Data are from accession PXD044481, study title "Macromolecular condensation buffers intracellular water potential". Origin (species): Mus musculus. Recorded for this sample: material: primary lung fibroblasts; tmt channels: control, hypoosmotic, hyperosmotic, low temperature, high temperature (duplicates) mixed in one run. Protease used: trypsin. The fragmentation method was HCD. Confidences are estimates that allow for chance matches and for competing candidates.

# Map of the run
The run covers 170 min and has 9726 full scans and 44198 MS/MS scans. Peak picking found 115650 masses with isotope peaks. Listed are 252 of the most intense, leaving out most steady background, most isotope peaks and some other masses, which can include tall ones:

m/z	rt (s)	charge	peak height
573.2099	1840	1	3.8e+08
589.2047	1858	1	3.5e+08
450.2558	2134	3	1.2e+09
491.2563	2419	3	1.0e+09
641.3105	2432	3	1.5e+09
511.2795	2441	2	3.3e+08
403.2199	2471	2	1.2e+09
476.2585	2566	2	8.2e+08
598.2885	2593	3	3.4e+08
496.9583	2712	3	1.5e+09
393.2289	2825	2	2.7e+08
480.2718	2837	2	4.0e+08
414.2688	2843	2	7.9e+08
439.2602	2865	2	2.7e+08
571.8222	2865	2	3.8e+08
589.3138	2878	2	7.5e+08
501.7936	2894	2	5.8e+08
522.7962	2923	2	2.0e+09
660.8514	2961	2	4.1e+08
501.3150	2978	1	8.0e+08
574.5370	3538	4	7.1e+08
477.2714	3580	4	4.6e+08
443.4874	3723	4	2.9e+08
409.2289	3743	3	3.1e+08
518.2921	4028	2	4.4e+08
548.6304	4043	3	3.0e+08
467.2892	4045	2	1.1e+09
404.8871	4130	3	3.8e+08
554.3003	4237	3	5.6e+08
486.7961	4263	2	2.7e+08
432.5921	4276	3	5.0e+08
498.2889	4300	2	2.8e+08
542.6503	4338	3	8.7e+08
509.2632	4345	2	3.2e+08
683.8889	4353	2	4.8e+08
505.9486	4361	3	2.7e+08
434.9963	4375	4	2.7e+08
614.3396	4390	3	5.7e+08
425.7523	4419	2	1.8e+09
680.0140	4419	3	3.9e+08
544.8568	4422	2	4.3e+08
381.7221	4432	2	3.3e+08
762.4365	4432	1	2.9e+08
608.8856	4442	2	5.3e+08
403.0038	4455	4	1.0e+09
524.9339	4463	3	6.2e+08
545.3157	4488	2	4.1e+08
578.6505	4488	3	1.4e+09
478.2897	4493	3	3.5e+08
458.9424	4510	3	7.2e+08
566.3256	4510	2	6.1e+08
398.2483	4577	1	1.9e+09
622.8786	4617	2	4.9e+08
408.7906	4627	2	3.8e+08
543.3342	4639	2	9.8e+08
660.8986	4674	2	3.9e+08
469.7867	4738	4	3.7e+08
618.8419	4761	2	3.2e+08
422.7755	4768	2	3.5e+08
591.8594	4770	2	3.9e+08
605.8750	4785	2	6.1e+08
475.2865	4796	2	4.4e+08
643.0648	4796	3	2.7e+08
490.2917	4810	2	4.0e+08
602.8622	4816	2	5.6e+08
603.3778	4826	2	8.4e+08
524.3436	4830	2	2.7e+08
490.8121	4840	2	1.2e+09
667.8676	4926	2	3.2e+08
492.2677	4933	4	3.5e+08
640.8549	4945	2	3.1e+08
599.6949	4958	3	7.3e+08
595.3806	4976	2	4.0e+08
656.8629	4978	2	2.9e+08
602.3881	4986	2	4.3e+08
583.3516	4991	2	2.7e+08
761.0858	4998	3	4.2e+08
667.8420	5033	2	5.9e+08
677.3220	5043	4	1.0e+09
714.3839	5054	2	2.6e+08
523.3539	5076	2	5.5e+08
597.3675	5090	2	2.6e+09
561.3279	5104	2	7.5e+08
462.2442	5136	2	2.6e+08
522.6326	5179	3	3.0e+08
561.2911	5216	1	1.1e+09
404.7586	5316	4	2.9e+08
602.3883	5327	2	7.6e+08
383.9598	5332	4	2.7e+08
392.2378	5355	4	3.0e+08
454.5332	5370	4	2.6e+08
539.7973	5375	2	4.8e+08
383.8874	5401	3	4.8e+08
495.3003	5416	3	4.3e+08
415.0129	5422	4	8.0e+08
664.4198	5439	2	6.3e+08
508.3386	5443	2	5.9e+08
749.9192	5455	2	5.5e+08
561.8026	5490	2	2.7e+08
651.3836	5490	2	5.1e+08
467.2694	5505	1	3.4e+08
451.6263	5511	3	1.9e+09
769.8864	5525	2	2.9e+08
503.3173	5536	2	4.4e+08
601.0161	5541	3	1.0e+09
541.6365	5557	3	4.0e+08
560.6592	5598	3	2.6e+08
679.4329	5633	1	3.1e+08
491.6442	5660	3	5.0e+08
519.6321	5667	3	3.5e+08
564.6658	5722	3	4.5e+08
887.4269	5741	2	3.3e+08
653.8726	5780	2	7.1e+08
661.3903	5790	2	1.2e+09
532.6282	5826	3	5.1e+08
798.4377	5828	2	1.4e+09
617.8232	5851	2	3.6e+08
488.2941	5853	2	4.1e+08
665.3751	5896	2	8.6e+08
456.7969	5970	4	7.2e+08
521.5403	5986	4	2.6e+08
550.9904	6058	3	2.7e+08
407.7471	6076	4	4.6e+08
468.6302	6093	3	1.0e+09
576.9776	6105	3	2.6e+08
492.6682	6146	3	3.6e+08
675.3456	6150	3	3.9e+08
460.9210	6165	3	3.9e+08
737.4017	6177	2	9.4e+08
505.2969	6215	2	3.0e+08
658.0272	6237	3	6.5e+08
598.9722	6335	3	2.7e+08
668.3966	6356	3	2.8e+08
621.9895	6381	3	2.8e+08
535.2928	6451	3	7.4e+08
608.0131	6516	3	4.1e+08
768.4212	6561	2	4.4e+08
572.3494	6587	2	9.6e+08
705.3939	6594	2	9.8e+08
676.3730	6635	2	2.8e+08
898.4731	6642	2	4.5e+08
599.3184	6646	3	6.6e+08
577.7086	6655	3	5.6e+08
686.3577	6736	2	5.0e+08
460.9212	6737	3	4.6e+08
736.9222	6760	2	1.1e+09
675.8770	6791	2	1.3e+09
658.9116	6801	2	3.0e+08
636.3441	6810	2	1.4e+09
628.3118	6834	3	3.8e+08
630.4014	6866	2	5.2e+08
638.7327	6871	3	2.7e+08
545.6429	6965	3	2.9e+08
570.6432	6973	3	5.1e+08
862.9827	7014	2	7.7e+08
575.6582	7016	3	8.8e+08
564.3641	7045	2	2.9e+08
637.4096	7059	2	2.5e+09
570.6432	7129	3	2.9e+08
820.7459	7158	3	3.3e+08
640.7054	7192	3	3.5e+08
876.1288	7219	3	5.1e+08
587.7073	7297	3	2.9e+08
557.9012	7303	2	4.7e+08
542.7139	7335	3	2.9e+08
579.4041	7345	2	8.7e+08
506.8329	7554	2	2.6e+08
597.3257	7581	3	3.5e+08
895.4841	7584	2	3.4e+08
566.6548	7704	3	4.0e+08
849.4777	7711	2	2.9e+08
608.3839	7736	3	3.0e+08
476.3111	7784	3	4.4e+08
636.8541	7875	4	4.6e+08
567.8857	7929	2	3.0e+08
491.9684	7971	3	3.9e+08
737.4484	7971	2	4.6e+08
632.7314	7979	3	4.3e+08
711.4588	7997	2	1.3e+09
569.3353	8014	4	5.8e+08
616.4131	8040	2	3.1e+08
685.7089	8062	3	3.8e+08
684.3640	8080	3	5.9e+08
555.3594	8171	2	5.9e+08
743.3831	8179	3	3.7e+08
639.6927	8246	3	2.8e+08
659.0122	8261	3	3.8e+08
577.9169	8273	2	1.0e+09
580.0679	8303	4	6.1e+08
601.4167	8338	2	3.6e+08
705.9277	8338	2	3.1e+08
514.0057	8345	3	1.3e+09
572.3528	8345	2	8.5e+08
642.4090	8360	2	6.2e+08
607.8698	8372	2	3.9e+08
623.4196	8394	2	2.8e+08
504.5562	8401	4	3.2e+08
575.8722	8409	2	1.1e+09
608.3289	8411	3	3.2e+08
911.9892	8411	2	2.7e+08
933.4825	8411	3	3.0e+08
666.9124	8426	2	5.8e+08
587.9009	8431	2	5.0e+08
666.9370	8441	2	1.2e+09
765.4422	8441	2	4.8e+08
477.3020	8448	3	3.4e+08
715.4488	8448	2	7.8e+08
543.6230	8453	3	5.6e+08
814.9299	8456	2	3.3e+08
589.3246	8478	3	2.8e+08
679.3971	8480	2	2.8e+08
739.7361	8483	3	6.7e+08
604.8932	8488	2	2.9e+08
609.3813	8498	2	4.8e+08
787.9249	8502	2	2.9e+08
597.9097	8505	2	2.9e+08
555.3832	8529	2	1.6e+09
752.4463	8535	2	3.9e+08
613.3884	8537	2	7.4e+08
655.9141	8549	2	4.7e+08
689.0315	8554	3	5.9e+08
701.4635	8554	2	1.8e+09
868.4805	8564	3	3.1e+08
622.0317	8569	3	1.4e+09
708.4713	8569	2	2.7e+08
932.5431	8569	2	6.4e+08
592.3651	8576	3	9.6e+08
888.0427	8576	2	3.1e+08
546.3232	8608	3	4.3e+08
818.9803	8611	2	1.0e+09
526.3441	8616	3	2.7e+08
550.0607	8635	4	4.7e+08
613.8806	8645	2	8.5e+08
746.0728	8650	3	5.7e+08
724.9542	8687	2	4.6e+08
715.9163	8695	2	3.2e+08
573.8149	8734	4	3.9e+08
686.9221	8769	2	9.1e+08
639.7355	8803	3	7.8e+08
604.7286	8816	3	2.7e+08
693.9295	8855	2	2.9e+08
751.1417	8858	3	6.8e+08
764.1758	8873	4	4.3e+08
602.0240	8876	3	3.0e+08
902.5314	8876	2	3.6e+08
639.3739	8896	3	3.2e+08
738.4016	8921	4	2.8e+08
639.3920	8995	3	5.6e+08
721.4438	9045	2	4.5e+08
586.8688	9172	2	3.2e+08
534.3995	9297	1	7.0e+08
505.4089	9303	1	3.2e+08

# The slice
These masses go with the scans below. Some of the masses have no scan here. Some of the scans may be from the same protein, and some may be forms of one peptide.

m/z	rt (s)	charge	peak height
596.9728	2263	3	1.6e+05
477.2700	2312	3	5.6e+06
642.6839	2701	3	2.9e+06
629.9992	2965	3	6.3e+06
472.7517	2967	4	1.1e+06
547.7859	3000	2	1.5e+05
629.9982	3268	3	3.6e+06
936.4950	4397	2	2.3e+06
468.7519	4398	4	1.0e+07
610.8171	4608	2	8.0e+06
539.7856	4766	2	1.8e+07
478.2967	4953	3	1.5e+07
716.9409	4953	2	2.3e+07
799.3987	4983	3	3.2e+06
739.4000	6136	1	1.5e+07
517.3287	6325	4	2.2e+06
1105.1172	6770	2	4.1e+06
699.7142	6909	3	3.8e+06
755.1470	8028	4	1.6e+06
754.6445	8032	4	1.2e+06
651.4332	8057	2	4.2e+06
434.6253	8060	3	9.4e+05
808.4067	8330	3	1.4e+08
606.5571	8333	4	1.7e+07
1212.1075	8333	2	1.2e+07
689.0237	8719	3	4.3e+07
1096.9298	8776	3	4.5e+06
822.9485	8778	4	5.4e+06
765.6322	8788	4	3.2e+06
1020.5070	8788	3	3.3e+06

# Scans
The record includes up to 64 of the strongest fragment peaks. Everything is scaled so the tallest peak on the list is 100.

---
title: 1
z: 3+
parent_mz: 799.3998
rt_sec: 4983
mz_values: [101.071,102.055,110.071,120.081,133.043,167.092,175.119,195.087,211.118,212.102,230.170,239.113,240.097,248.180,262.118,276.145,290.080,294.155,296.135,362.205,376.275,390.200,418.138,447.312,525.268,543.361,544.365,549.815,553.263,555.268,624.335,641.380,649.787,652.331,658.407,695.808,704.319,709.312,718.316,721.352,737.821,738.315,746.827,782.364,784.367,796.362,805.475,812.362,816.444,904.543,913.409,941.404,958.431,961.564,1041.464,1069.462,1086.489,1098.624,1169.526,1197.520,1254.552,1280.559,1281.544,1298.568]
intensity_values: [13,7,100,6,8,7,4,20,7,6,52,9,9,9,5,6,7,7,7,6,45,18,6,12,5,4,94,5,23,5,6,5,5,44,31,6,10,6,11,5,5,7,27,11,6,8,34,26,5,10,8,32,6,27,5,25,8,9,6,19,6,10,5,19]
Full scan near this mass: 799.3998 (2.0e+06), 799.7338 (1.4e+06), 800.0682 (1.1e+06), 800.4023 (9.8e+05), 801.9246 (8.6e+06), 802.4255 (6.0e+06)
Peaks accounted for: 101.071 is immonium Q, 102.055 is immonium E, 110.071 is immonium H, 120.081 is immonium F, 133.043 is immonium C(cam), 167.092 is internal HG-CO, 195.087 is internal HG, 211.118 is internal TH-CO, 212.102 is internal NP, 230.170 is cleaved tag, 239.113 is internal TH, 262.118 is internal FN, 290.080 is internal C[+57.0215]E, 294.155 is internal HGV, 296.135 is internal THG, 362.205 is a1, 376.275 is y1, 390.200 is b1, 418.138 is internal C[+57.0215]EQ, 447.312 is y2, 525.268 is a2, 544.365 is y3, 549.815 is y8++, 553.263 is b2, 624.335 is a3, 641.380 is y4-NH3, 652.331 is b3, 658.407 is y4, 709.312 is b9-H2O++, 718.316 is b9++, 737.821 is b10-H2O++, 738.315 is b10-NH3++, 746.827 is b10++, 784.367 is a4, 796.362 is b11++, 805.475 is y5, 812.362 is b4, 904.543 is y6, 913.409 is a5, 941.404 is b5, 961.564 is y7, 1041.464 is a6, 1069.462 is b6, 1098.624 is y8, 1169.526 is a7, 1197.520 is b7, 1280.559 is b8-H2O, 1281.544 is b8-NH3, 1298.568 is b8
Rank 1: [+229.1629]-C[+57.0215]YVC[+57.0215]EQQTHGVFNPAK[+229.1629]
Probability correct: 0.99
Close rivals: none
Protein: RING finger protein 113A (Rnf113a2, Q9D7A3)

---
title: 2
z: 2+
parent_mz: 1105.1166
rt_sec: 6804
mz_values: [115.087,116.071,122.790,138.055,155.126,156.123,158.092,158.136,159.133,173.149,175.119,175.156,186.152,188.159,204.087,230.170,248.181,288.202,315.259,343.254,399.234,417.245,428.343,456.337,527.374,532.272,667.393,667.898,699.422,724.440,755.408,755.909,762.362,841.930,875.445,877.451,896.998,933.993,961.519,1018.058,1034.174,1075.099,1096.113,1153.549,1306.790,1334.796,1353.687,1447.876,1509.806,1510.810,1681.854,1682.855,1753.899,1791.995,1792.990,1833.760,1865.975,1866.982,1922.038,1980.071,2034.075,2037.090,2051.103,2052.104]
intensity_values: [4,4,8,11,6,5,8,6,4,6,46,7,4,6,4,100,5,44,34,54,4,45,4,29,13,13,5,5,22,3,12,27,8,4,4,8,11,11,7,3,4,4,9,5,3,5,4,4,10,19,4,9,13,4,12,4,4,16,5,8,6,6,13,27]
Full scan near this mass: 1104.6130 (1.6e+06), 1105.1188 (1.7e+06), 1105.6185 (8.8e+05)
Peaks accounted for: 158.092 is y1-NH3, 175.119 is y1, 230.170 is cleaved tag, 288.202 is y2, 315.259 is a1, 343.254 is b1, 399.234 is y3-H2O, 417.245 is y3, 428.343 is a2, 456.337 is b2, 527.374 is b3, 532.272 is y4, 667.898 is b8++, 699.422 is b5, 724.440 is b9++, 755.909 is y10++, 762.362 is y6, 841.930 is y12++, 875.445 is y7, 877.451 is y13++, 896.998 is b12++, 933.993 is y14++, 961.519 is b13++, 1018.058 is b14++, 1096.113 is p-H2O++, 1153.549 is y9, 1306.790 is a8, 1334.796 is b8, 1447.876 is b9, 1510.810 is y10, 1682.855 is y12, 1753.899 is y13, 1792.990 is b12, 1866.982 is y14, 1922.038 is b13
Rank 1: [+229.1629]-ILAGDK[+229.1629]N[+0.9840]YITEDELR
Probability correct: 0.65
Close rivals: [+229.1629]-ILAGDK[+229.1629]NYITEDELR isolated at M+1, probability 0.25
The extra dalton could be deamidation or an isotope peak.
Protein: Alpha-actinin-1 (Actn1, Q7TPR4)

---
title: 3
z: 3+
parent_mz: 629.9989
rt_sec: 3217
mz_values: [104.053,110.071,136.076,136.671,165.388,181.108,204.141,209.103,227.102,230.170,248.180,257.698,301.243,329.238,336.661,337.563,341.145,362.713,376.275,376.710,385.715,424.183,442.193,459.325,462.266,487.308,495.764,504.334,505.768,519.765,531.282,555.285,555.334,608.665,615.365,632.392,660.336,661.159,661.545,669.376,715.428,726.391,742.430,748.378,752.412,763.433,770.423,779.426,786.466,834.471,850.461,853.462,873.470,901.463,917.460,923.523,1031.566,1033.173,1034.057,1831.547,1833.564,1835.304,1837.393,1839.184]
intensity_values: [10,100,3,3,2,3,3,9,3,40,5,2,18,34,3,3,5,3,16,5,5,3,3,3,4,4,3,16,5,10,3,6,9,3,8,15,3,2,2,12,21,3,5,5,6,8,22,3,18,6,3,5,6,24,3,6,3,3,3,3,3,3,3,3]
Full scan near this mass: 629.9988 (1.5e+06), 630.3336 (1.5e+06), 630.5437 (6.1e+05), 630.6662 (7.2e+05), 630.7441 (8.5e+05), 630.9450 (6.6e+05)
Peaks accounted for: 104.053 is immonium M, 110.071 is immonium H, 181.108 is internal HA-CO, 209.103 is internal HA, 227.102 is internal PE, 230.170 is cleaved tag, 301.243 is a1, 329.238 is b1, 341.145 is internal PEN, 376.275 is y1, 442.193 is internal PENT, 487.308 is y2-NH3, 504.334 is y2, 519.765 is b7++, 555.285 is b8++, 555.334 is b3, 608.665 is p-CH4SO+++, 615.365 is y3-NH3, 632.392 is y3, 669.376 is b4, 715.428 is y4-CH4SO, 742.430 is a5, 752.412 is b5-H2O, 770.423 is b5, 779.426 is y4, 786.466 is y5-CH4SO, 850.461 is y5, 873.470 is a6, 901.463 is b6, 923.523 is y6-CH4SO
Rank 1: [+229.1629]-VPENTMHAM[+15.9949]QQK[+229.1629]
Probability correct: 0.98
Close rivals: none
Protein: Alpha-actinin-1 (Actn1, Q7TPR4)

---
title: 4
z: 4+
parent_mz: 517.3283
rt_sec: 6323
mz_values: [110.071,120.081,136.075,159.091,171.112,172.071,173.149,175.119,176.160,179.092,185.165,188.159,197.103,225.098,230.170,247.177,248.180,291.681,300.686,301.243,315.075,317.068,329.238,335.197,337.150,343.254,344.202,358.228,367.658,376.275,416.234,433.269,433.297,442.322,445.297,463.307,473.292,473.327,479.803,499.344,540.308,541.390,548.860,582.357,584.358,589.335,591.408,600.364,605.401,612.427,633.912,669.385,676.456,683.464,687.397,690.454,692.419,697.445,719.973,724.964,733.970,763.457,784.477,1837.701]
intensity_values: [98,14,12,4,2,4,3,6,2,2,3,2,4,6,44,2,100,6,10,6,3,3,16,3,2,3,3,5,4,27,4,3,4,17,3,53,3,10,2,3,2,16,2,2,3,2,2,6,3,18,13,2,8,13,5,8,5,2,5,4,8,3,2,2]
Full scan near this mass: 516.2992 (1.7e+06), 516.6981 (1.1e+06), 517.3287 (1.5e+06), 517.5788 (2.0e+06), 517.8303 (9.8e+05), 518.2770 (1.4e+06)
Peaks accounted for: 159.091 is immonium W, 175.119 is y1, 230.170 is cleaved tag, 301.243 is a1, 329.238 is b1, 344.202 is y5++, 499.344 is b3, 612.427 is b4, 683.464 is b5, 687.397 is y5, 692.419 is y13++, 784.477 is y15++
Rank 1: [+229.1629]-VGLLALVATAAVARGWLR
Probability correct: 0.35
Close rivals: none
Protein: Transducin beta-like protein 2 (Tbl2, Q9R099), if the peptide is right

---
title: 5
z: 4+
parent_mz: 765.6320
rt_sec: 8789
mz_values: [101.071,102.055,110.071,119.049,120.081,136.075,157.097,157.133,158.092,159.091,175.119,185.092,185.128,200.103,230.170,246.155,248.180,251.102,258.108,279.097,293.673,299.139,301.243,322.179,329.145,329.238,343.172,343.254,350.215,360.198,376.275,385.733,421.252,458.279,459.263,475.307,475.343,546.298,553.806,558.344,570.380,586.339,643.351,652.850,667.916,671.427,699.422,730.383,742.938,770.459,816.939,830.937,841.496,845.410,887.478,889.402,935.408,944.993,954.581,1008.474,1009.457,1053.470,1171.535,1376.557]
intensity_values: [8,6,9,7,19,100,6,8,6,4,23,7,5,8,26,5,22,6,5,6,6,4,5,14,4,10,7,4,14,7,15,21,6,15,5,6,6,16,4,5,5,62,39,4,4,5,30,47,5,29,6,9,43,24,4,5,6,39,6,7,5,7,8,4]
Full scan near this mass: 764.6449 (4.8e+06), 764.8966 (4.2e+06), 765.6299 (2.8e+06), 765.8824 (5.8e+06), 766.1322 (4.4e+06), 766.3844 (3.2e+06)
Peaks accounted for: 101.071 is immonium Q, 102.055 is immonium E, 136.075 is immonium Y, 157.097 is internal SP-CO, 157.133 is internal IA-CO, 158.092 is y1-NH3, 175.119 is y1, 185.092 is internal SP, 185.128 is internal IA, 200.103 is internal AQ, 230.170 is cleaved tag, 246.155 is y2, 251.102 is internal DY-CO, 258.108 is internal EQ, 279.097 is internal DY, 301.243 is a1, 322.179 is y6++, 329.145 is internal AQE, 329.238 is b1, 343.172 is y3-NH3, 360.198 is y3, 458.279 is b2, 459.263 is y4, 546.298 is y5, 558.344 is a3, 586.339 is b3, 643.351 is y6, 671.427 is a4, 699.422 is b4, 730.383 is y7, 770.459 is b5, 841.496 is b6, 845.410 is y8, 889.402 is y15++, 954.581 is b7, 1008.474 is y9, 1053.470 is y18++, 1171.535 is y10
Rank 1: [+229.1629]-VEQIAAIAQELNELDYYDSPSVNAR + a sodium ion in place of a proton (+21.982 Da) (site open)
Probability correct: 0.90
Close rivals: none
Protein: Alpha-actinin-1 (Actn1, Q7TPR4)

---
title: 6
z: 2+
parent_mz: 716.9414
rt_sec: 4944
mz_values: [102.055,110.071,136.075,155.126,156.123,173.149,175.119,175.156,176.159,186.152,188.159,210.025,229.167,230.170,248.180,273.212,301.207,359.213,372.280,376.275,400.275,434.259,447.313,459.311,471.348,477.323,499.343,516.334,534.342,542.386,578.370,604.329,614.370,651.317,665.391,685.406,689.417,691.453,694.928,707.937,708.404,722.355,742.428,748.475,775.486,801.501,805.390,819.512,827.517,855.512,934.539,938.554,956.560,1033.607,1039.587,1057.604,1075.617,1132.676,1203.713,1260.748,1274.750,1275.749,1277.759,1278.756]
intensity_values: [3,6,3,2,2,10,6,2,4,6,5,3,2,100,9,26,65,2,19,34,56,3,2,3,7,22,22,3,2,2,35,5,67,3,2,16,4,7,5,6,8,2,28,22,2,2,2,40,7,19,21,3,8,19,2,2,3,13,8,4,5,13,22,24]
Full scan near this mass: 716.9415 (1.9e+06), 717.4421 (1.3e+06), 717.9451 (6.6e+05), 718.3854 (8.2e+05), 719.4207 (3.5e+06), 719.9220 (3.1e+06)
Peaks accounted for: 230.170 is cleaved tag, 273.212 is a1, 301.207 is b1, 372.280 is a2, 376.275 is y1, 400.275 is b2, 459.311 is y2-H2O, 471.348 is a3, 477.323 is y2, 499.343 is b3, 578.370 is y3, 614.370 is b4, 685.406 is b5, 691.453 is y4, 707.937 is p-H2O++, 742.428 is b6, 748.475 is y5, 801.501 is y6-H2O, 819.512 is y6, 827.517 is a7, 855.512 is b7, 934.539 is y7, 938.554 is b8-H2O, 956.560 is b8, 1033.607 is y8, 1039.587 is b9-H2O, 1057.604 is b9, 1132.676 is y9
Rank 1: [+229.1629]-AVVDAGITTK[+229.1629]
Probability correct: 0.99
Close rivals: none
Protein: Protein PALS2 (Pals2, Q9JLB0)

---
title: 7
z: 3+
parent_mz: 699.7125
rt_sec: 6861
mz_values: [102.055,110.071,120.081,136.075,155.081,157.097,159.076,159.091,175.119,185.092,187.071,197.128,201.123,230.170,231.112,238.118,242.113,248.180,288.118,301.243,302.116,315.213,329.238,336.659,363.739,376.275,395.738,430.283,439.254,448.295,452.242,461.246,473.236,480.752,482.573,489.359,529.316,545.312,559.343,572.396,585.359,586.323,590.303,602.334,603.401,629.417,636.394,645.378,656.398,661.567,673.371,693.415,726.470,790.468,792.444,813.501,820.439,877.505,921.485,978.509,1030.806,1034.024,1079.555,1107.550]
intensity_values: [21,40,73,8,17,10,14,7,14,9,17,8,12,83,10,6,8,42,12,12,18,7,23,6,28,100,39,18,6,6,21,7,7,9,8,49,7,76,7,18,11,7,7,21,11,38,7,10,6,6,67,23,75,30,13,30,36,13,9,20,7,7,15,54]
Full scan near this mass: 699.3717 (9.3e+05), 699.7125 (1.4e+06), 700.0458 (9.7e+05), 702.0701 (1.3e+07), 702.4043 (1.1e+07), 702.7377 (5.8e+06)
Peaks accounted for: 102.055 is immonium E, 120.081 is immonium F, 155.081 is internal PG, 157.097 is internal SP-CO, 159.076 is internal TG, 185.092 is internal SP, 187.071 is internal GE, 201.123 is internal IS, 230.170 is cleaved tag, 242.113 is internal SPG, 288.118 is internal TGE, 301.243 is a1, 302.116 is internal PGM[+15.9949], 329.238 is b1, 363.739 is y5-CH4SO++, 376.275 is y1, 395.738 is y5++, 430.283 is b2, 439.254 is y6++, 489.359 is y2, 545.312 is b3, 572.396 is y3-CH4SO, 590.303 is y15+++, 602.334 is b4, 629.417 is y4-CH4SO, 636.394 is y3, 645.378 is a5, 673.371 is b5, 693.415 is y4, 726.470 is y5-CH4SO, 790.468 is y5, 792.444 is a6, 813.501 is y6-CH4SO, 820.439 is b6, 877.505 is y6, 921.485 is b7, 978.509 is b8, 1079.555 is a9, 1107.550 is b9
Rank 1: [+229.1629]-VTN[+0.9840]GAFTGEISPGM[+15.9949]IK[+229.1629]
Probability correct: 0.98
Close rivals: none
Protein: Triosephosphate isomerase (Tpi1, P17751)

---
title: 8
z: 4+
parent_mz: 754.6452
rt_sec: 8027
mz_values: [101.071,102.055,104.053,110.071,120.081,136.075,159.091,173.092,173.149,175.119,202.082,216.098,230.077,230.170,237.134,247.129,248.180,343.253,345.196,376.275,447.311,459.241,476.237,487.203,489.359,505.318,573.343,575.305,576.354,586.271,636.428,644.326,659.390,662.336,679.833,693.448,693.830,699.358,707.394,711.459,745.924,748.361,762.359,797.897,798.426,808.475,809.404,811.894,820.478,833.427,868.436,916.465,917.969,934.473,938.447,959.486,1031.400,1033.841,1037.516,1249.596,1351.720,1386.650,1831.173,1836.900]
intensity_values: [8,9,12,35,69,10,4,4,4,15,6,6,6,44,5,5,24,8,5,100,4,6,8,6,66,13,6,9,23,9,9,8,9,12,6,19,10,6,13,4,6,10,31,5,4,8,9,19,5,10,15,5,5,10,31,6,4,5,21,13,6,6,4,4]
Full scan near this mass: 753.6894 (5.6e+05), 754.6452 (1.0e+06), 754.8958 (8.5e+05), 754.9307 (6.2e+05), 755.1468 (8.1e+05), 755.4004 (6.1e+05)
Peaks accounted for: 102.055 is immonium E, 104.053 is immonium M, 110.071 is immonium H, 120.081 is immonium F, 173.092 is internal TA, 202.082 is internal SN, 230.077 is internal ND, 230.170 is cleaved tag, 237.134 is internal HV, 345.196 is b1, 376.275 is y1, 476.237 is b2, 487.203 is internal PDHH, 489.359 is y2, 575.305 is b3, 586.271 is internal PDHHV, 636.428 is y3, 644.326 is b4-H2O, 662.336 is b4, 693.448 is y4, 693.830 is b10++, 699.358 is internal PDHHVL, 762.359 is b11++, 808.475 is y5, 809.404 is b5, 811.894 is b12++, 868.436 is b13++, 917.969 is b14++, 938.447 is b6, 959.486 is b15-H2O++, 1037.516 is b7, 1249.596 is b9, 1386.650 is b10
Rank 1: [+229.1629]-DMVSFEVPDHHVLVTASNDGFIK[+229.1629]
Probability correct: 0.99
Close rivals: none
Protein: p21-activated protein kinase-interacting protein 1 (Pak1ip1, Q9DCE5)

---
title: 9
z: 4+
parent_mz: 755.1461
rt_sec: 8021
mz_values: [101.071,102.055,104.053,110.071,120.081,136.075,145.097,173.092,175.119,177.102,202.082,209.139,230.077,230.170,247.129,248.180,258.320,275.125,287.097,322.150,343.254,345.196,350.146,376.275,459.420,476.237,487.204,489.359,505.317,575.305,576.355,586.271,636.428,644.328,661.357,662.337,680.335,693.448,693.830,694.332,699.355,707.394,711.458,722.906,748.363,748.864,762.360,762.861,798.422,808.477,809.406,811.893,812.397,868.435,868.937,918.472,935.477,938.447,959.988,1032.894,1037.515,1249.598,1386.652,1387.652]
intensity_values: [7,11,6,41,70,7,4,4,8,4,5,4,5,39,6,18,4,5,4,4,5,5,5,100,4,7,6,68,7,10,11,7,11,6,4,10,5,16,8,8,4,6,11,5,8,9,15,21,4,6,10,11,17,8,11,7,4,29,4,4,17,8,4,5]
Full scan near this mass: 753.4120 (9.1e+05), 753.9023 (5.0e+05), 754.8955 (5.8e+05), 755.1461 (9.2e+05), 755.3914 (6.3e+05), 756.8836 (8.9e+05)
Peaks accounted for: 102.055 is immonium E, 104.053 is immonium M, 110.071 is immonium H, 120.081 is immonium F, 145.097 is internal TA-CO, 173.092 is internal TA, 202.082 is internal SN, 230.077 is internal ND, 230.170 is cleaved tag, 247.129 is internal HH-CO, 275.125 is internal HH, 287.097 is internal NDG, 345.196 is b1, 350.146 is internal PDH, 376.275 is y1, 476.237 is b2, 487.204 is internal PDHH, 489.359 is y2, 575.305 is b3, 586.271 is internal PDHHV, 636.428 is y3, 644.328 is b4-H2O, 662.337 is b4, 693.448 is y4, 693.830 is b10++, 694.332 is b10++ 13C, 699.355 is internal PDHHVL, 762.360 is b11++, 762.861 is b11++ 13C, 808.477 is y5, 809.406 is b5, 811.893 is b12++, 812.397 is b12++ 13C, 868.435 is b13++, 868.937 is b13++ 13C, 938.447 is b6, 1037.515 is b7, 1249.598 is b9, 1386.652 is b10, 1387.652 is b10 13C
Rank 1: [+229.1629]-DMVSFEVPDHHVLVTASNDGFIK[+229.1629] isolated at M+2
Probability correct: 0.95
Close rivals: none
Protein: p21-activated protein kinase-interacting protein 1 (Pak1ip1, Q9DCE5)

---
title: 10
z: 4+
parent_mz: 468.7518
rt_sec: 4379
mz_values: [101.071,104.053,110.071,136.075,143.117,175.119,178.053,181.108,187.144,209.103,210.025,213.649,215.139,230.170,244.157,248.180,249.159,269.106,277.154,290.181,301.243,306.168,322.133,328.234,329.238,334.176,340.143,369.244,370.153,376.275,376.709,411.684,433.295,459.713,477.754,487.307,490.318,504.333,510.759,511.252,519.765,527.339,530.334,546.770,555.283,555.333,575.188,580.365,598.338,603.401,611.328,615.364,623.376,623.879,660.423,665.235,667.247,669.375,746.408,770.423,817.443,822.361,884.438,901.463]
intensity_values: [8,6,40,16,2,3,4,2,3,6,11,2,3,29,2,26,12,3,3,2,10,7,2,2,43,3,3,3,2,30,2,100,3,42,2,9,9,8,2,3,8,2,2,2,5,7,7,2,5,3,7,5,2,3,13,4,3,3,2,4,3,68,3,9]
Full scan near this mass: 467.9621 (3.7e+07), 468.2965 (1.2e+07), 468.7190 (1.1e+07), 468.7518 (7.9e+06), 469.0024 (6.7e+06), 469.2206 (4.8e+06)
Relative to scan 3, this peptide measures about 16.00 Da lighter. Recurring here: scan 3's b3, b4, b5, b6, b7++, b8++, y1 and y2.
Peaks accounted for: 101.071 is immonium Q, 104.053 is immonium M, 110.071 is immonium H, 230.170 is cleaved tag, 244.157 is y2-NH3++, 301.243 is a1, 329.238 is b1, 340.143 is internal MHA, 370.153 is internal TMH, 376.275 is y1, 477.754 is y6-NH3++, 487.307 is y2-NH3, 504.333 is y2, 510.759 is b7-H2O++, 511.252 is b7-NH3++, 519.765 is b7++, 527.339 is a3, 546.770 is b8-NH3++, 555.283 is b8++, 555.333 is b3, 615.364 is y3-NH3, 669.375 is b4, 746.408 is y4-NH3, 770.423 is b5, 817.443 is y5-NH3, 884.438 is b6-NH3, 901.463 is b6
Rank 1: [+229.1629]-VPENTMHAMQQK[+229.1629]
Probability correct: 0.99
Close rivals: none
Protein: Alpha-actinin-1 (Actn1, Q7TPR4)

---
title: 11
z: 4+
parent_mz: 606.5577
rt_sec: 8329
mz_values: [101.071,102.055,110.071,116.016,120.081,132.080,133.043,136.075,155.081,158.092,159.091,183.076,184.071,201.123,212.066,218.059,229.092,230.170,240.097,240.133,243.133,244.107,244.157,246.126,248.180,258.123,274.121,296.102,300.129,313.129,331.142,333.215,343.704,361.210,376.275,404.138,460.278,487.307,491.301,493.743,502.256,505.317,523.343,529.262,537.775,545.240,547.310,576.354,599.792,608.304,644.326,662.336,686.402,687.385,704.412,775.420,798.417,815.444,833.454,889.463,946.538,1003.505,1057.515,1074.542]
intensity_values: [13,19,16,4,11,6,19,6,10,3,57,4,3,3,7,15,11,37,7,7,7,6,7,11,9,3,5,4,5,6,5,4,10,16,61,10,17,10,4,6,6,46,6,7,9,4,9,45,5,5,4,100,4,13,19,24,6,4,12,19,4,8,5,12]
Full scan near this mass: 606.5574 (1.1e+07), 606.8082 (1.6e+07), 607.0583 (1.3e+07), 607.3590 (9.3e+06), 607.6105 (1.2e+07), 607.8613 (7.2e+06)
Peaks accounted for: 101.071 is immonium Q, 102.055 is immonium E, 133.043 is immonium C(cam), 159.091 is immonium W, 218.059 is internal GC[+57.0215], 229.092 is internal NN, 230.170 is cleaved tag, 243.133 is internal LE, 244.107 is internal WG, 244.157 is y2-H2O++, 246.126 is internal C[+57.0215]L-CO, 258.123 is internal AW, 274.121 is internal C[+57.0215]L, 300.129 is internal NNA, 331.142 is internal GC[+57.0215]L, 333.215 is a1, 343.704 is y4-H2O++, 361.210 is b1, 376.275 is y1, 404.138 is internal WGC[+57.0215], 460.278 is b2, 487.307 is y2-H2O, 505.317 is y2, 547.310 is b3, 576.354 is y3, 644.326 is b4-H2O, 662.336 is b4, 686.402 is y4-H2O, 687.385 is y4-NH3, 704.412 is y4, 775.420 is b5, 815.444 is y5-H2O, 833.454 is y5, 889.463 is b6, 946.538 is y6, 1003.505 is b7, 1057.515 is b8-NH3, 1074.542 is b8
Rank 1: [+229.1629]-MVSDINNAWGC[+57.0215]LEQAEK[+229.1629]
Probability correct: 0.99
Close rivals: none
Protein: Alpha-actinin-1 (Actn1, Q7TPR4)

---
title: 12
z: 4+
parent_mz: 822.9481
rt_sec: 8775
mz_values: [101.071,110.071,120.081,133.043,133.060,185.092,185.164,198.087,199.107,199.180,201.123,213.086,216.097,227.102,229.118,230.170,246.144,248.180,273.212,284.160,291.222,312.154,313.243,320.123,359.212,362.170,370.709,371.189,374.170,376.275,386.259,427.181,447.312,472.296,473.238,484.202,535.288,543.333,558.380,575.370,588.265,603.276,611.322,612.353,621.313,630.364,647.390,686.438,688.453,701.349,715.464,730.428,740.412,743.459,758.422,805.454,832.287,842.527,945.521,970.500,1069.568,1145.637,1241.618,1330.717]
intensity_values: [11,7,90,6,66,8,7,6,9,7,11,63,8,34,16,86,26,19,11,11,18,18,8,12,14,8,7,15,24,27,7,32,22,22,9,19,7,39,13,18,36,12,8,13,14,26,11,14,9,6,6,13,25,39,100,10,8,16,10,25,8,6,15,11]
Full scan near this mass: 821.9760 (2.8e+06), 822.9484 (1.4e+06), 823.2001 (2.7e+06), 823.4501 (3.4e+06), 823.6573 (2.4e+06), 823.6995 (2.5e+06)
Peaks accounted for: 101.071 is immonium Q, 120.081 is immonium F, 133.060 is y1, 198.087 is internal GAS-H2O, 216.097 is internal GAS, 229.118 is y2-NH3, 230.170 is cleaved tag, 246.144 is y2, 312.154 is internal PDV, 320.123 is internal DGF, 359.212 is b1, 362.170 is internal FVD, 374.170 is internal PEF, 427.181 is internal PDVD, 472.296 is b2, 473.238 is internal PEFV, 484.202 is internal PDVDG, 543.333 is b3, 558.380 is internal SLK[+229.1629], 588.265 is internal PEFVD, 612.353 is b4-H2O, 630.364 is b4, 701.349 is internal PEFVDI, 730.428 is a5, 740.412 is b5-H2O, 758.422 is b5, 970.500 is b7, 1069.568 is b8, 1241.618 is b10
Rank 1: [+229.1629]-ELASQPDVDGFLVGGASLK[+229.1629]PEFVDIIN
Probability correct: 0.90
Close rivals: none
Protein: Triosephosphate isomerase (Tpi1, P17751)

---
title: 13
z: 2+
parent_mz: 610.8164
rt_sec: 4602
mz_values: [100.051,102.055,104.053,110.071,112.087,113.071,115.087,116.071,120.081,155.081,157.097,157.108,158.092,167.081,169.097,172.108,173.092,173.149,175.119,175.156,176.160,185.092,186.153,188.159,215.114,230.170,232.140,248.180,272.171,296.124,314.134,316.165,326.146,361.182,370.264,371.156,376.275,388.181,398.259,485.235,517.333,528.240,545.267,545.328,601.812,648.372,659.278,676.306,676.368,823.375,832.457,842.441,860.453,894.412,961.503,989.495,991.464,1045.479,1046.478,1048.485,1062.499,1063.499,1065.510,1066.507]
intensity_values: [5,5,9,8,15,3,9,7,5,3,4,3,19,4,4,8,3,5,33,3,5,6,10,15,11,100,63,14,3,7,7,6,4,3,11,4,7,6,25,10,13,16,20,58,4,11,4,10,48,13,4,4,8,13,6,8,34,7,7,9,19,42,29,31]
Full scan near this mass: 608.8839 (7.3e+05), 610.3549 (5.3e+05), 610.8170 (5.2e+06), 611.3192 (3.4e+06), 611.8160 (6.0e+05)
Peaks accounted for: 102.055 is immonium E, 104.053 is immonium M, 112.087 is immonium R-NH3, 120.081 is immonium F, 157.097 is internal PS-CO, 157.108 is y1-H2O, 158.092 is y1-NH3, 167.081 is internal PS-H2O, 175.119 is y1, 185.092 is internal PS, 215.114 is y2-NH3, 230.170 is cleaved tag, 232.140 is y2, 296.124 is internal PSE-H2O, 314.134 is internal PSE, 361.182 is y3, 370.264 is a2, 371.156 is internal PSEG, 398.259 is b2, 517.333 is a3, 528.240 is y5-NH3, 545.267 is y5, 545.328 is b3, 601.812 is p-H2O++, 648.372 is a4, 659.278 is y6-NH3, 676.306 is y6, 676.368 is b4, 823.375 is y7, 832.457 is a6, 842.441 is b6-H2O, 860.453 is b6, 894.412 is y8, 961.503 is a7, 989.495 is b7
Rank 1: [+229.1629]-PAFMPSEGR
Probability correct: 0.99
Close rivals: none
Protein: Alpha-actinin-1 (Actn1, Q7TPR4) (or a close relative)

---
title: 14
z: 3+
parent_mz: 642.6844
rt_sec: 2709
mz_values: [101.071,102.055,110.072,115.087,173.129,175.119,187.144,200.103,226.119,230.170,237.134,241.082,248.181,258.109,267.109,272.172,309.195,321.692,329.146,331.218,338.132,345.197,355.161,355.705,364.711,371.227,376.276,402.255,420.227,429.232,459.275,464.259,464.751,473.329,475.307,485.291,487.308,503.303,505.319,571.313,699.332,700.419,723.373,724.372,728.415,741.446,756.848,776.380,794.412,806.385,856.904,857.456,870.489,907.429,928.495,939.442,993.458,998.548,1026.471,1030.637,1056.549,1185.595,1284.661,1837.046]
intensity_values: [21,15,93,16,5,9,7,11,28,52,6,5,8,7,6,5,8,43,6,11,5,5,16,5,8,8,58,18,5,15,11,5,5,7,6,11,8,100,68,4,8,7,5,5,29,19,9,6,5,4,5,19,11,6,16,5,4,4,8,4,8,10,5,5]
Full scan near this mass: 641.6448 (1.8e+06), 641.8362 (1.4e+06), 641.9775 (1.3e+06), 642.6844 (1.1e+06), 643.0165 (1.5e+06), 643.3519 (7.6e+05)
Peaks accounted for: 101.071 is immonium Q, 102.055 is immonium E, 110.072 is immonium H, 200.103 is internal AQ, 226.119 is internal PQ, 230.170 is cleaved tag, 237.134 is internal VH, 258.109 is internal QQ[+0.9840], 267.109 is internal HE, 321.692 is y3++, 329.146 is internal QQ[+0.9840]A, 331.218 is b1, 355.161 is internal PQQ[+0.9840], 371.227 is y4++, 376.276 is y1, 402.255 is b2, 475.307 is a3, 485.291 is b3-H2O, 487.308 is y2-H2O, 503.303 is b3, 505.319 is y2, 700.419 is a5, 728.415 is b5, 741.446 is y4, 857.456 is b6, 870.489 is y5, 928.495 is b7, 998.548 is y6, 1056.549 is b8, 1185.595 is b9, 1284.661 is b10
Rank 1: [+229.1629]-TATPQQ[+0.9840]AQEVHEK[+229.1629]
Probability correct: 0.99
Close rivals: none
Protein: Triosephosphate isomerase (Tpi1, P17751)

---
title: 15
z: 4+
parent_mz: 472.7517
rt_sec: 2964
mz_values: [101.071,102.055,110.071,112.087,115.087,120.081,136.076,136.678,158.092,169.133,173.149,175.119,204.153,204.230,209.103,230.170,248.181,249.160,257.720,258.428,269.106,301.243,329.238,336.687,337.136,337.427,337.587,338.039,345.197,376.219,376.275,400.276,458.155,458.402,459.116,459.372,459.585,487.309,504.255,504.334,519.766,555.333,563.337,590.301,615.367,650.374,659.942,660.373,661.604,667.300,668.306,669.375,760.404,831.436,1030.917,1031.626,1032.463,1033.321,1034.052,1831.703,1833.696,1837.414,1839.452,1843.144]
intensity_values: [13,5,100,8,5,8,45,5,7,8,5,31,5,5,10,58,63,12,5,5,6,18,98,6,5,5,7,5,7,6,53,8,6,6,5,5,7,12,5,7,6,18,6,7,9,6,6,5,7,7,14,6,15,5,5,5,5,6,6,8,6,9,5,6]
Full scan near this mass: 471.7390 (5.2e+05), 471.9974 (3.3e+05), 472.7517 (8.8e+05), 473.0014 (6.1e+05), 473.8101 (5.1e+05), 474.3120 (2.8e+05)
Same neutral mass as scan 3, at another charge, but 4 min earlier. The peaks in common include scan 3's b1, b3, b4, b7++, y1 and y2.
Peaks accounted for: 101.071 is immonium Q, 102.055 is immonium E, 110.071 is immonium H, 230.170 is cleaved tag, 301.243 is a1, 329.238 is b1, 376.275 is y1, 487.309 is y2-NH3, 504.334 is y2, 519.766 is b7++, 555.333 is b3, 615.367 is y3-NH3, 669.375 is b4
Rank 1: [+229.1629]-VPENTMHAM[+15.9949]QQK[+229.1629]
Probability correct: 0.90
Close rivals: [+229.1629]-VPENTM[+15.9949]HAMQQK[+229.1629], probability 0.10
The fragments leave the site open.
Protein: Alpha-actinin-1 (Actn1, Q7TPR4)

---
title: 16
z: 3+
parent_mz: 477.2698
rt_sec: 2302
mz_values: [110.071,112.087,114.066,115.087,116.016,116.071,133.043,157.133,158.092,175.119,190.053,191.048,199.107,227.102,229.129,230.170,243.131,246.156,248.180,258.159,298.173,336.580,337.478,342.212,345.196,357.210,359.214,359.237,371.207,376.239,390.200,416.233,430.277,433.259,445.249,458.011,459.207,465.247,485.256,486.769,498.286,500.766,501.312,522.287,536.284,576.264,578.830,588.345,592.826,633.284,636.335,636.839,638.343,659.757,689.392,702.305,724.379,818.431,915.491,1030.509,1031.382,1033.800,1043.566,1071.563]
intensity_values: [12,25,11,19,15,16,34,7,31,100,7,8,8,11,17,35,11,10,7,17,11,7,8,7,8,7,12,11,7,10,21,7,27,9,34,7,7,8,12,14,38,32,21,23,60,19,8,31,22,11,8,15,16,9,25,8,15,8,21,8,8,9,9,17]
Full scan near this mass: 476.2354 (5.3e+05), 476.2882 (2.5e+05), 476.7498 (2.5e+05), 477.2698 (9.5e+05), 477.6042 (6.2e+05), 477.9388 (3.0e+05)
Peaks accounted for: 112.087 is immonium R-NH3, 158.092 is y1-NH3, 175.119 is y1, 199.107 is internal PE-CO, 227.102 is internal PE, 229.129 is y2-NH3, 230.170 is cleaved tag, 246.156 is y2, 258.159 is b2++, 298.173 is b3-NH3++, 342.212 is y3-NH3, 345.196 is y7++, 359.214 is b1, 359.237 is y3, 371.207 is b4++, 430.277 is y4, 465.247 is b6++, 498.286 is b2-NH3, 500.766 is b7++, 501.312 is y5, 536.284 is b8++, 588.345 is y6, 592.826 is b9++, 689.392 is y7, 724.379 is b4-NH3, 818.431 is y8, 915.491 is y9, 1043.566 is a8, 1071.563 is b8
Rank 1: [+229.1629]-ERPETSAALAR
Probability correct: 0.99
Close rivals: none
Protein: Coiled-coil domain-containing protein R3HCC1L (R3hcc1l, Q8BJM3)

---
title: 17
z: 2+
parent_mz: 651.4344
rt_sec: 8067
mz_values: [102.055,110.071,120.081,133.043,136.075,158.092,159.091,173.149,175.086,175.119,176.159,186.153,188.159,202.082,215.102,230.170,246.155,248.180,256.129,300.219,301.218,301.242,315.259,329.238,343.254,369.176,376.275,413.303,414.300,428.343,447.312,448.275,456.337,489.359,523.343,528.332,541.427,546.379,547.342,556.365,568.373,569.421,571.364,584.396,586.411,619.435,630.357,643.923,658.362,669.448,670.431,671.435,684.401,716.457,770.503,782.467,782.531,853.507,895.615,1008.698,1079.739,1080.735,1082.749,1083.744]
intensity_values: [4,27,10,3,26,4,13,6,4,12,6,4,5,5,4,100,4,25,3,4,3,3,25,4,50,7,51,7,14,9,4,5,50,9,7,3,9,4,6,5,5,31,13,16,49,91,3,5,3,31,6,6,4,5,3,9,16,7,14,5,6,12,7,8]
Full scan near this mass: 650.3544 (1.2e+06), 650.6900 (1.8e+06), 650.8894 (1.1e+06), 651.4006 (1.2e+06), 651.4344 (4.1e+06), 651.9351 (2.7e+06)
Peaks accounted for: 230.170 is cleaved tag, 315.259 is a1, 343.254 is b1, 376.275 is y1, 428.343 is a2, 456.337 is b2, 489.359 is y2, 541.427 is a3, 569.421 is b3, 586.411 is y3, 619.435 is p-CH4SO++, 669.448 is y4-CH4SO, 716.457 is b4, 782.531 is y5-CH4SO, 895.615 is y6-CH4SO
Rank 1: [+229.1629]-LLLM[+15.9949]PLK[+229.1629]
Probability correct: 0.99
Close rivals: none
Protein: Electrogenic sodium bicarbonate cotransporter 1 (Slc4a4, O88343)

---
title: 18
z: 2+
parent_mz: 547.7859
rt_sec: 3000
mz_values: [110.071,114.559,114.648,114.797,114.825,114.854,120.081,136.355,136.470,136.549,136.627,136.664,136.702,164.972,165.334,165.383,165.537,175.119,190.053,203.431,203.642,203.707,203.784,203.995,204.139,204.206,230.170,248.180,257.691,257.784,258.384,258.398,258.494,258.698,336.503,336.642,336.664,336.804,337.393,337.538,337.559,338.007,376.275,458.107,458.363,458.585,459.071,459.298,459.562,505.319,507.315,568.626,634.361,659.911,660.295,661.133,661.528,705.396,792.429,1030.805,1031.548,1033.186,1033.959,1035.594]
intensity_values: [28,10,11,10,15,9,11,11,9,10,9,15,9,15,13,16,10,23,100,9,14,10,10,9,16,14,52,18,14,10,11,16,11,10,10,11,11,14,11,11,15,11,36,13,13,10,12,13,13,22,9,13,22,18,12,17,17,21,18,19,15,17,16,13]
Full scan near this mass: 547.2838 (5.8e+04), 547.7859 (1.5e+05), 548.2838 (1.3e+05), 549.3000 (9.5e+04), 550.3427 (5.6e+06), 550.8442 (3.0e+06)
Peaks accounted for: 190.053 is b1, 230.170 is cleaved tag, 376.275 is y1, 505.319 is y2, 634.361 is y3, 705.396 is y4, 792.429 is y5
Rank 1: [+42.0106]-M[+15.9949]LSAEEK[+229.1629]
Probability correct: 0.90
Close rivals: none
Protein: Hemoglobin fetal subunit beta (P02081, Bos taurus) (or a close relative), a common contaminant

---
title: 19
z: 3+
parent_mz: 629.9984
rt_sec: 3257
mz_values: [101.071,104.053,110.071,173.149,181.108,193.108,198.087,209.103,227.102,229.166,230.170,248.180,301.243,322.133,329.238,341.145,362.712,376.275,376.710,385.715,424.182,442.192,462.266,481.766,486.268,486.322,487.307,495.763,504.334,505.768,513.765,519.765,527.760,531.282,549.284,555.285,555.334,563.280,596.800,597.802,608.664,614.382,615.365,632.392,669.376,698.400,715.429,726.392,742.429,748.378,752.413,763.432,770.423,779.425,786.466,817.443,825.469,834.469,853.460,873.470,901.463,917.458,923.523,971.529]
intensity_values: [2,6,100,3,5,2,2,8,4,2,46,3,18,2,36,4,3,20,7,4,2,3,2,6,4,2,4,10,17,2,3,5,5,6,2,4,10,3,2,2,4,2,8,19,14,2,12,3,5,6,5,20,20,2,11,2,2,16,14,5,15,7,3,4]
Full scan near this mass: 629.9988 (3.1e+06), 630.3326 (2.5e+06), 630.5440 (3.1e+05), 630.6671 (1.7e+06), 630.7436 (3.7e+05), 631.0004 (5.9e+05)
The same precursor as scan 3. A modification may sit on another residue here, which would move the fragments between the two sites. Shared peaks include that scan's b1, b3, b4, b5, y1, y2 and y3.
Peaks accounted for: 101.071 is immonium Q, 104.053 is immonium M, 110.071 is immonium H, 181.108 is internal HA-CO, 209.103 is internal HA, 227.102 is internal PE, 230.170 is cleaved tag, 301.243 is a1, 329.238 is b1, 341.145 is internal PEN, 376.275 is y1, 442.192 is internal PENT, 486.268 is y6++, 486.322 is y2-H2O, 487.307 is y2-NH3, 504.334 is y2, 527.760 is b7++, 555.334 is b3, 563.280 is b8++, 608.664 is p-CH4SO+++, 614.382 is y3-H2O, 615.365 is y3-NH3, 632.392 is y3, 669.376 is b4, 742.429 is a5, 752.413 is b5-H2O, 763.432 is y4, 770.423 is b5, 817.443 is y5-NH3, 834.469 is y5, 853.460 is b6-CH4SO, 917.458 is b6, 971.529 is y6
Rank 1: [+229.1629]-VPENTM[+15.9949]HAMQQK[+229.1629]
Probability correct: 0.99
Close rivals: none
Protein: Alpha-actinin-1 (Actn1, Q7TPR4)

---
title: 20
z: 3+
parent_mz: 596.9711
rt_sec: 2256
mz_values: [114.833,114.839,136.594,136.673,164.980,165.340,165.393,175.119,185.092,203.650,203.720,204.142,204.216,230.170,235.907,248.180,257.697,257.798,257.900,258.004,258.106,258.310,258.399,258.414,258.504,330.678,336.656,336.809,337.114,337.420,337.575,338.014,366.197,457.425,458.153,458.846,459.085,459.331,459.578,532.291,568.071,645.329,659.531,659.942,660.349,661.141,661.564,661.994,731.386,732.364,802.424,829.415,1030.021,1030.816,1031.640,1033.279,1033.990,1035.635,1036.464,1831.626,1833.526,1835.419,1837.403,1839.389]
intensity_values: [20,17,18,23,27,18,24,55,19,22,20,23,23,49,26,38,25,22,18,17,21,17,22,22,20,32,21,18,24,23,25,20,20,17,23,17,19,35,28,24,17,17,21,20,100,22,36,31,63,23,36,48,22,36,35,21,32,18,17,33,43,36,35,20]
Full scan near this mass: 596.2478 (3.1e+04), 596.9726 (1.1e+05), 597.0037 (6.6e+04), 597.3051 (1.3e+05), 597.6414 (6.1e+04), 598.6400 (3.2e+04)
Peaks accounted for: 175.119 is y1, 230.170 is cleaved tag, 258.106 is internal AGE, 532.291 is b4, 645.329 is y7, 660.349 is b6, 731.386 is b7, 732.364 is y8, 802.424 is b8, 829.415 is y9
Rank 1: [+229.1629]-ASGSAGAAASPSAAAAGER
Probability correct: 0.90
Close rivals: none
Protein: Stromal interaction molecule 2 (Stim2, P83093)

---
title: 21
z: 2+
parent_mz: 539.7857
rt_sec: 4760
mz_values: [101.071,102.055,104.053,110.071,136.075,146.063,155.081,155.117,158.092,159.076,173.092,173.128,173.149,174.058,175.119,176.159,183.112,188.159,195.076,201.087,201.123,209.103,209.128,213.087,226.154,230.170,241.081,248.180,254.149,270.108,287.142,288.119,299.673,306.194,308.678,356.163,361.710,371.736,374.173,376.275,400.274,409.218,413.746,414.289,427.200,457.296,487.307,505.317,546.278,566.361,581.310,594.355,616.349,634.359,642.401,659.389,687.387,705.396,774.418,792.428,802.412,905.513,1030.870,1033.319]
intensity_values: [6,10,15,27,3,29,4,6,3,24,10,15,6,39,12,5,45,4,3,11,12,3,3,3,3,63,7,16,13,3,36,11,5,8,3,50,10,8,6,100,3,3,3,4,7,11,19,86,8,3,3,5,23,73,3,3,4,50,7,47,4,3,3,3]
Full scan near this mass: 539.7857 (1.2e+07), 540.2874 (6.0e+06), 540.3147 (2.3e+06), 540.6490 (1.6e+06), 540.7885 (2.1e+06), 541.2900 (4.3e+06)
Compared with scan 18, this peptide measures about 16.00 Da lighter. The peaks in common include scan 18's y1, y2, y3, y4 and y5. Shifted by that mass: that scan's b1 to 174.058.
Peaks accounted for: 102.055 is immonium E, 104.053 is immonium M, 146.063 is a1, 159.076 is internal SA, 173.092 is internal AE-CO, 173.128 is internal LS-CO, 174.058 is b1, 183.112 is internal LS-H2O, 201.087 is internal AE, 201.123 is internal LS, 230.170 is cleaved tag, 270.108 is internal SAE-H2O, 287.142 is b2, 288.119 is internal SAE, 356.163 is b3-H2O, 374.173 is b3, 376.275 is y1, 427.200 is b4-H2O, 487.307 is y2-H2O, 505.317 is y2, 616.349 is y3-H2O, 634.359 is y3, 687.387 is y4-H2O, 705.396 is y4, 774.418 is y5-H2O, 792.428 is y5, 905.513 is y6
Rank 1: [+42.0106]-MLSAEEK[+229.1629]
Probability correct: 0.99
Close rivals: none
Protein: Hemoglobin fetal subunit beta (P02081, Bos taurus) (or a close relative), a common contaminant

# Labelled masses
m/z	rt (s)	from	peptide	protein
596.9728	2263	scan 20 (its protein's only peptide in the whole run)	[+229.1629]-ASGSAGAAASPSAAAAGER	Stim2 (rests on one peptide)
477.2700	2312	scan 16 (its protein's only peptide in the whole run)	[+229.1629]-ERPETSAALAR	R3hcc1l (rests on one peptide)
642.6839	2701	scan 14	[+229.1629]-TATPQQ[+0.9840]AQEVHEK[+229.1629]	Tpi1
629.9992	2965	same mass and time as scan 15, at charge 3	[+229.1629]-VPENTMHAM[+15.9949]QQK[+229.1629] (site uncertain)	Actn1
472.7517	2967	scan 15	[+229.1629]-VPENTMHAM[+15.9949]QQK[+229.1629] (site uncertain)	Actn1
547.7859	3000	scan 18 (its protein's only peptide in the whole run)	[+42.0106]-M[+15.9949]LSAEEK[+229.1629]	Hemoglobin fetal subunit beta (P02081) of Bos taurus (or a close relative), a contaminant (rests on one peptide)
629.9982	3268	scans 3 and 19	[+229.1629]-VPENTM[+15.9949]HAMQQK[+229.1629]	Actn1
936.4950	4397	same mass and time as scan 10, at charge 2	[+229.1629]-VPENTMHAMQQK[+229.1629]	Actn1
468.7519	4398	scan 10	[+229.1629]-VPENTMHAMQQK[+229.1629]	Actn1
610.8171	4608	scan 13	[+229.1629]-PAFMPSEGR	Actn1 (or a close relative)
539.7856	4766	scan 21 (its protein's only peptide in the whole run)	[+42.0106]-MLSAEEK[+229.1629]	Hemoglobin fetal subunit beta (P02081) of Bos taurus (or a close relative), a contaminant (rests on one peptide)
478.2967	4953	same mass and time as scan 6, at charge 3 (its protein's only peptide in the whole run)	[+229.1629]-AVVDAGITTK[+229.1629]	Pals2 (rests on one peptide)
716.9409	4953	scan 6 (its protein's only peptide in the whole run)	[+229.1629]-AVVDAGITTK[+229.1629]	Pals2 (rests on one peptide)
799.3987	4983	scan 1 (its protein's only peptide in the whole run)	[+229.1629]-C[+57.0215]YVC[+57.0215]EQQTHGVFNPAK[+229.1629]	Rnf113a2 (rests on one peptide)
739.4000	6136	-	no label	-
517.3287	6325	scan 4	[+229.1629]-VGLLALVATAAVARGWLR (only a guess)	Tbl2, if the peptide is right
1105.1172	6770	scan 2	[+229.1629]-ILAGDK[+229.1629]N[+0.9840]YITEDELR (uncertain)	Actn1
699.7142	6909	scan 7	[+229.1629]-VTN[+0.9840]GAFTGEISPGM[+15.9949]IK[+229.1629]	Tpi1
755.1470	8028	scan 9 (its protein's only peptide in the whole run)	[+229.1629]-DMVSFEVPDHHVLVTASNDGFIK[+229.1629] isolated at M+2	Pak1ip1 (rests on one peptide)
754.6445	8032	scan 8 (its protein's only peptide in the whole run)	[+229.1629]-DMVSFEVPDHHVLVTASNDGFIK[+229.1629]	Pak1ip1 (rests on one peptide)
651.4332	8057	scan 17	[+229.1629]-LLLM[+15.9949]PLK[+229.1629]	Slc4a4
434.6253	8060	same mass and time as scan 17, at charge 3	[+229.1629]-LLLM[+15.9949]PLK[+229.1629]	Slc4a4
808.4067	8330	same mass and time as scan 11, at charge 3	[+229.1629]-MVSDINNAWGC[+57.0215]LEQAEK[+229.1629]	Actn1
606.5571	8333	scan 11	[+229.1629]-MVSDINNAWGC[+57.0215]LEQAEK[+229.1629]	Actn1
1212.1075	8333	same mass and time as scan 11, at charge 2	[+229.1629]-MVSDINNAWGC[+57.0215]LEQAEK[+229.1629]	Actn1
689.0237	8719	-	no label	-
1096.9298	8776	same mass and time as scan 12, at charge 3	[+229.1629]-ELASQPDVDGFLVGGASLK[+229.1629]PEFVDIIN	Tpi1
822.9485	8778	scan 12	[+229.1629]-ELASQPDVDGFLVGGASLK[+229.1629]PEFVDIIN	Tpi1
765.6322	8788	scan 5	[+229.1629]-VEQIAAIAQELNELDYYDSPSVNAR plus a sodium ion in place of a proton (+21.982 Da), site not determined	Actn1
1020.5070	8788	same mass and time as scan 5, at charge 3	[+229.1629]-VEQIAAIAQELNELDYYDSPSVNAR, carrying a sodium ion in place of a proton (+21.982 Da) at an undetermined site	Actn1

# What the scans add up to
- Scans 2, 3, 5, 10, 11, 13, 15 and 19: 5 peptides of Alpha-actinin-1 (Actn1, Q7TPR4). These scans cover residues 301-312, 351-376, 451-475 and 835-849 of its 892 residues. 1 of the peptides could also come from a close relative.
- Scans 7, 12 and 14: 3 peptides of Triosephosphate isomerase (Tpi1, P17751). These scans cover residues 70-85, 176-188 and 220-246 of its 249 residues.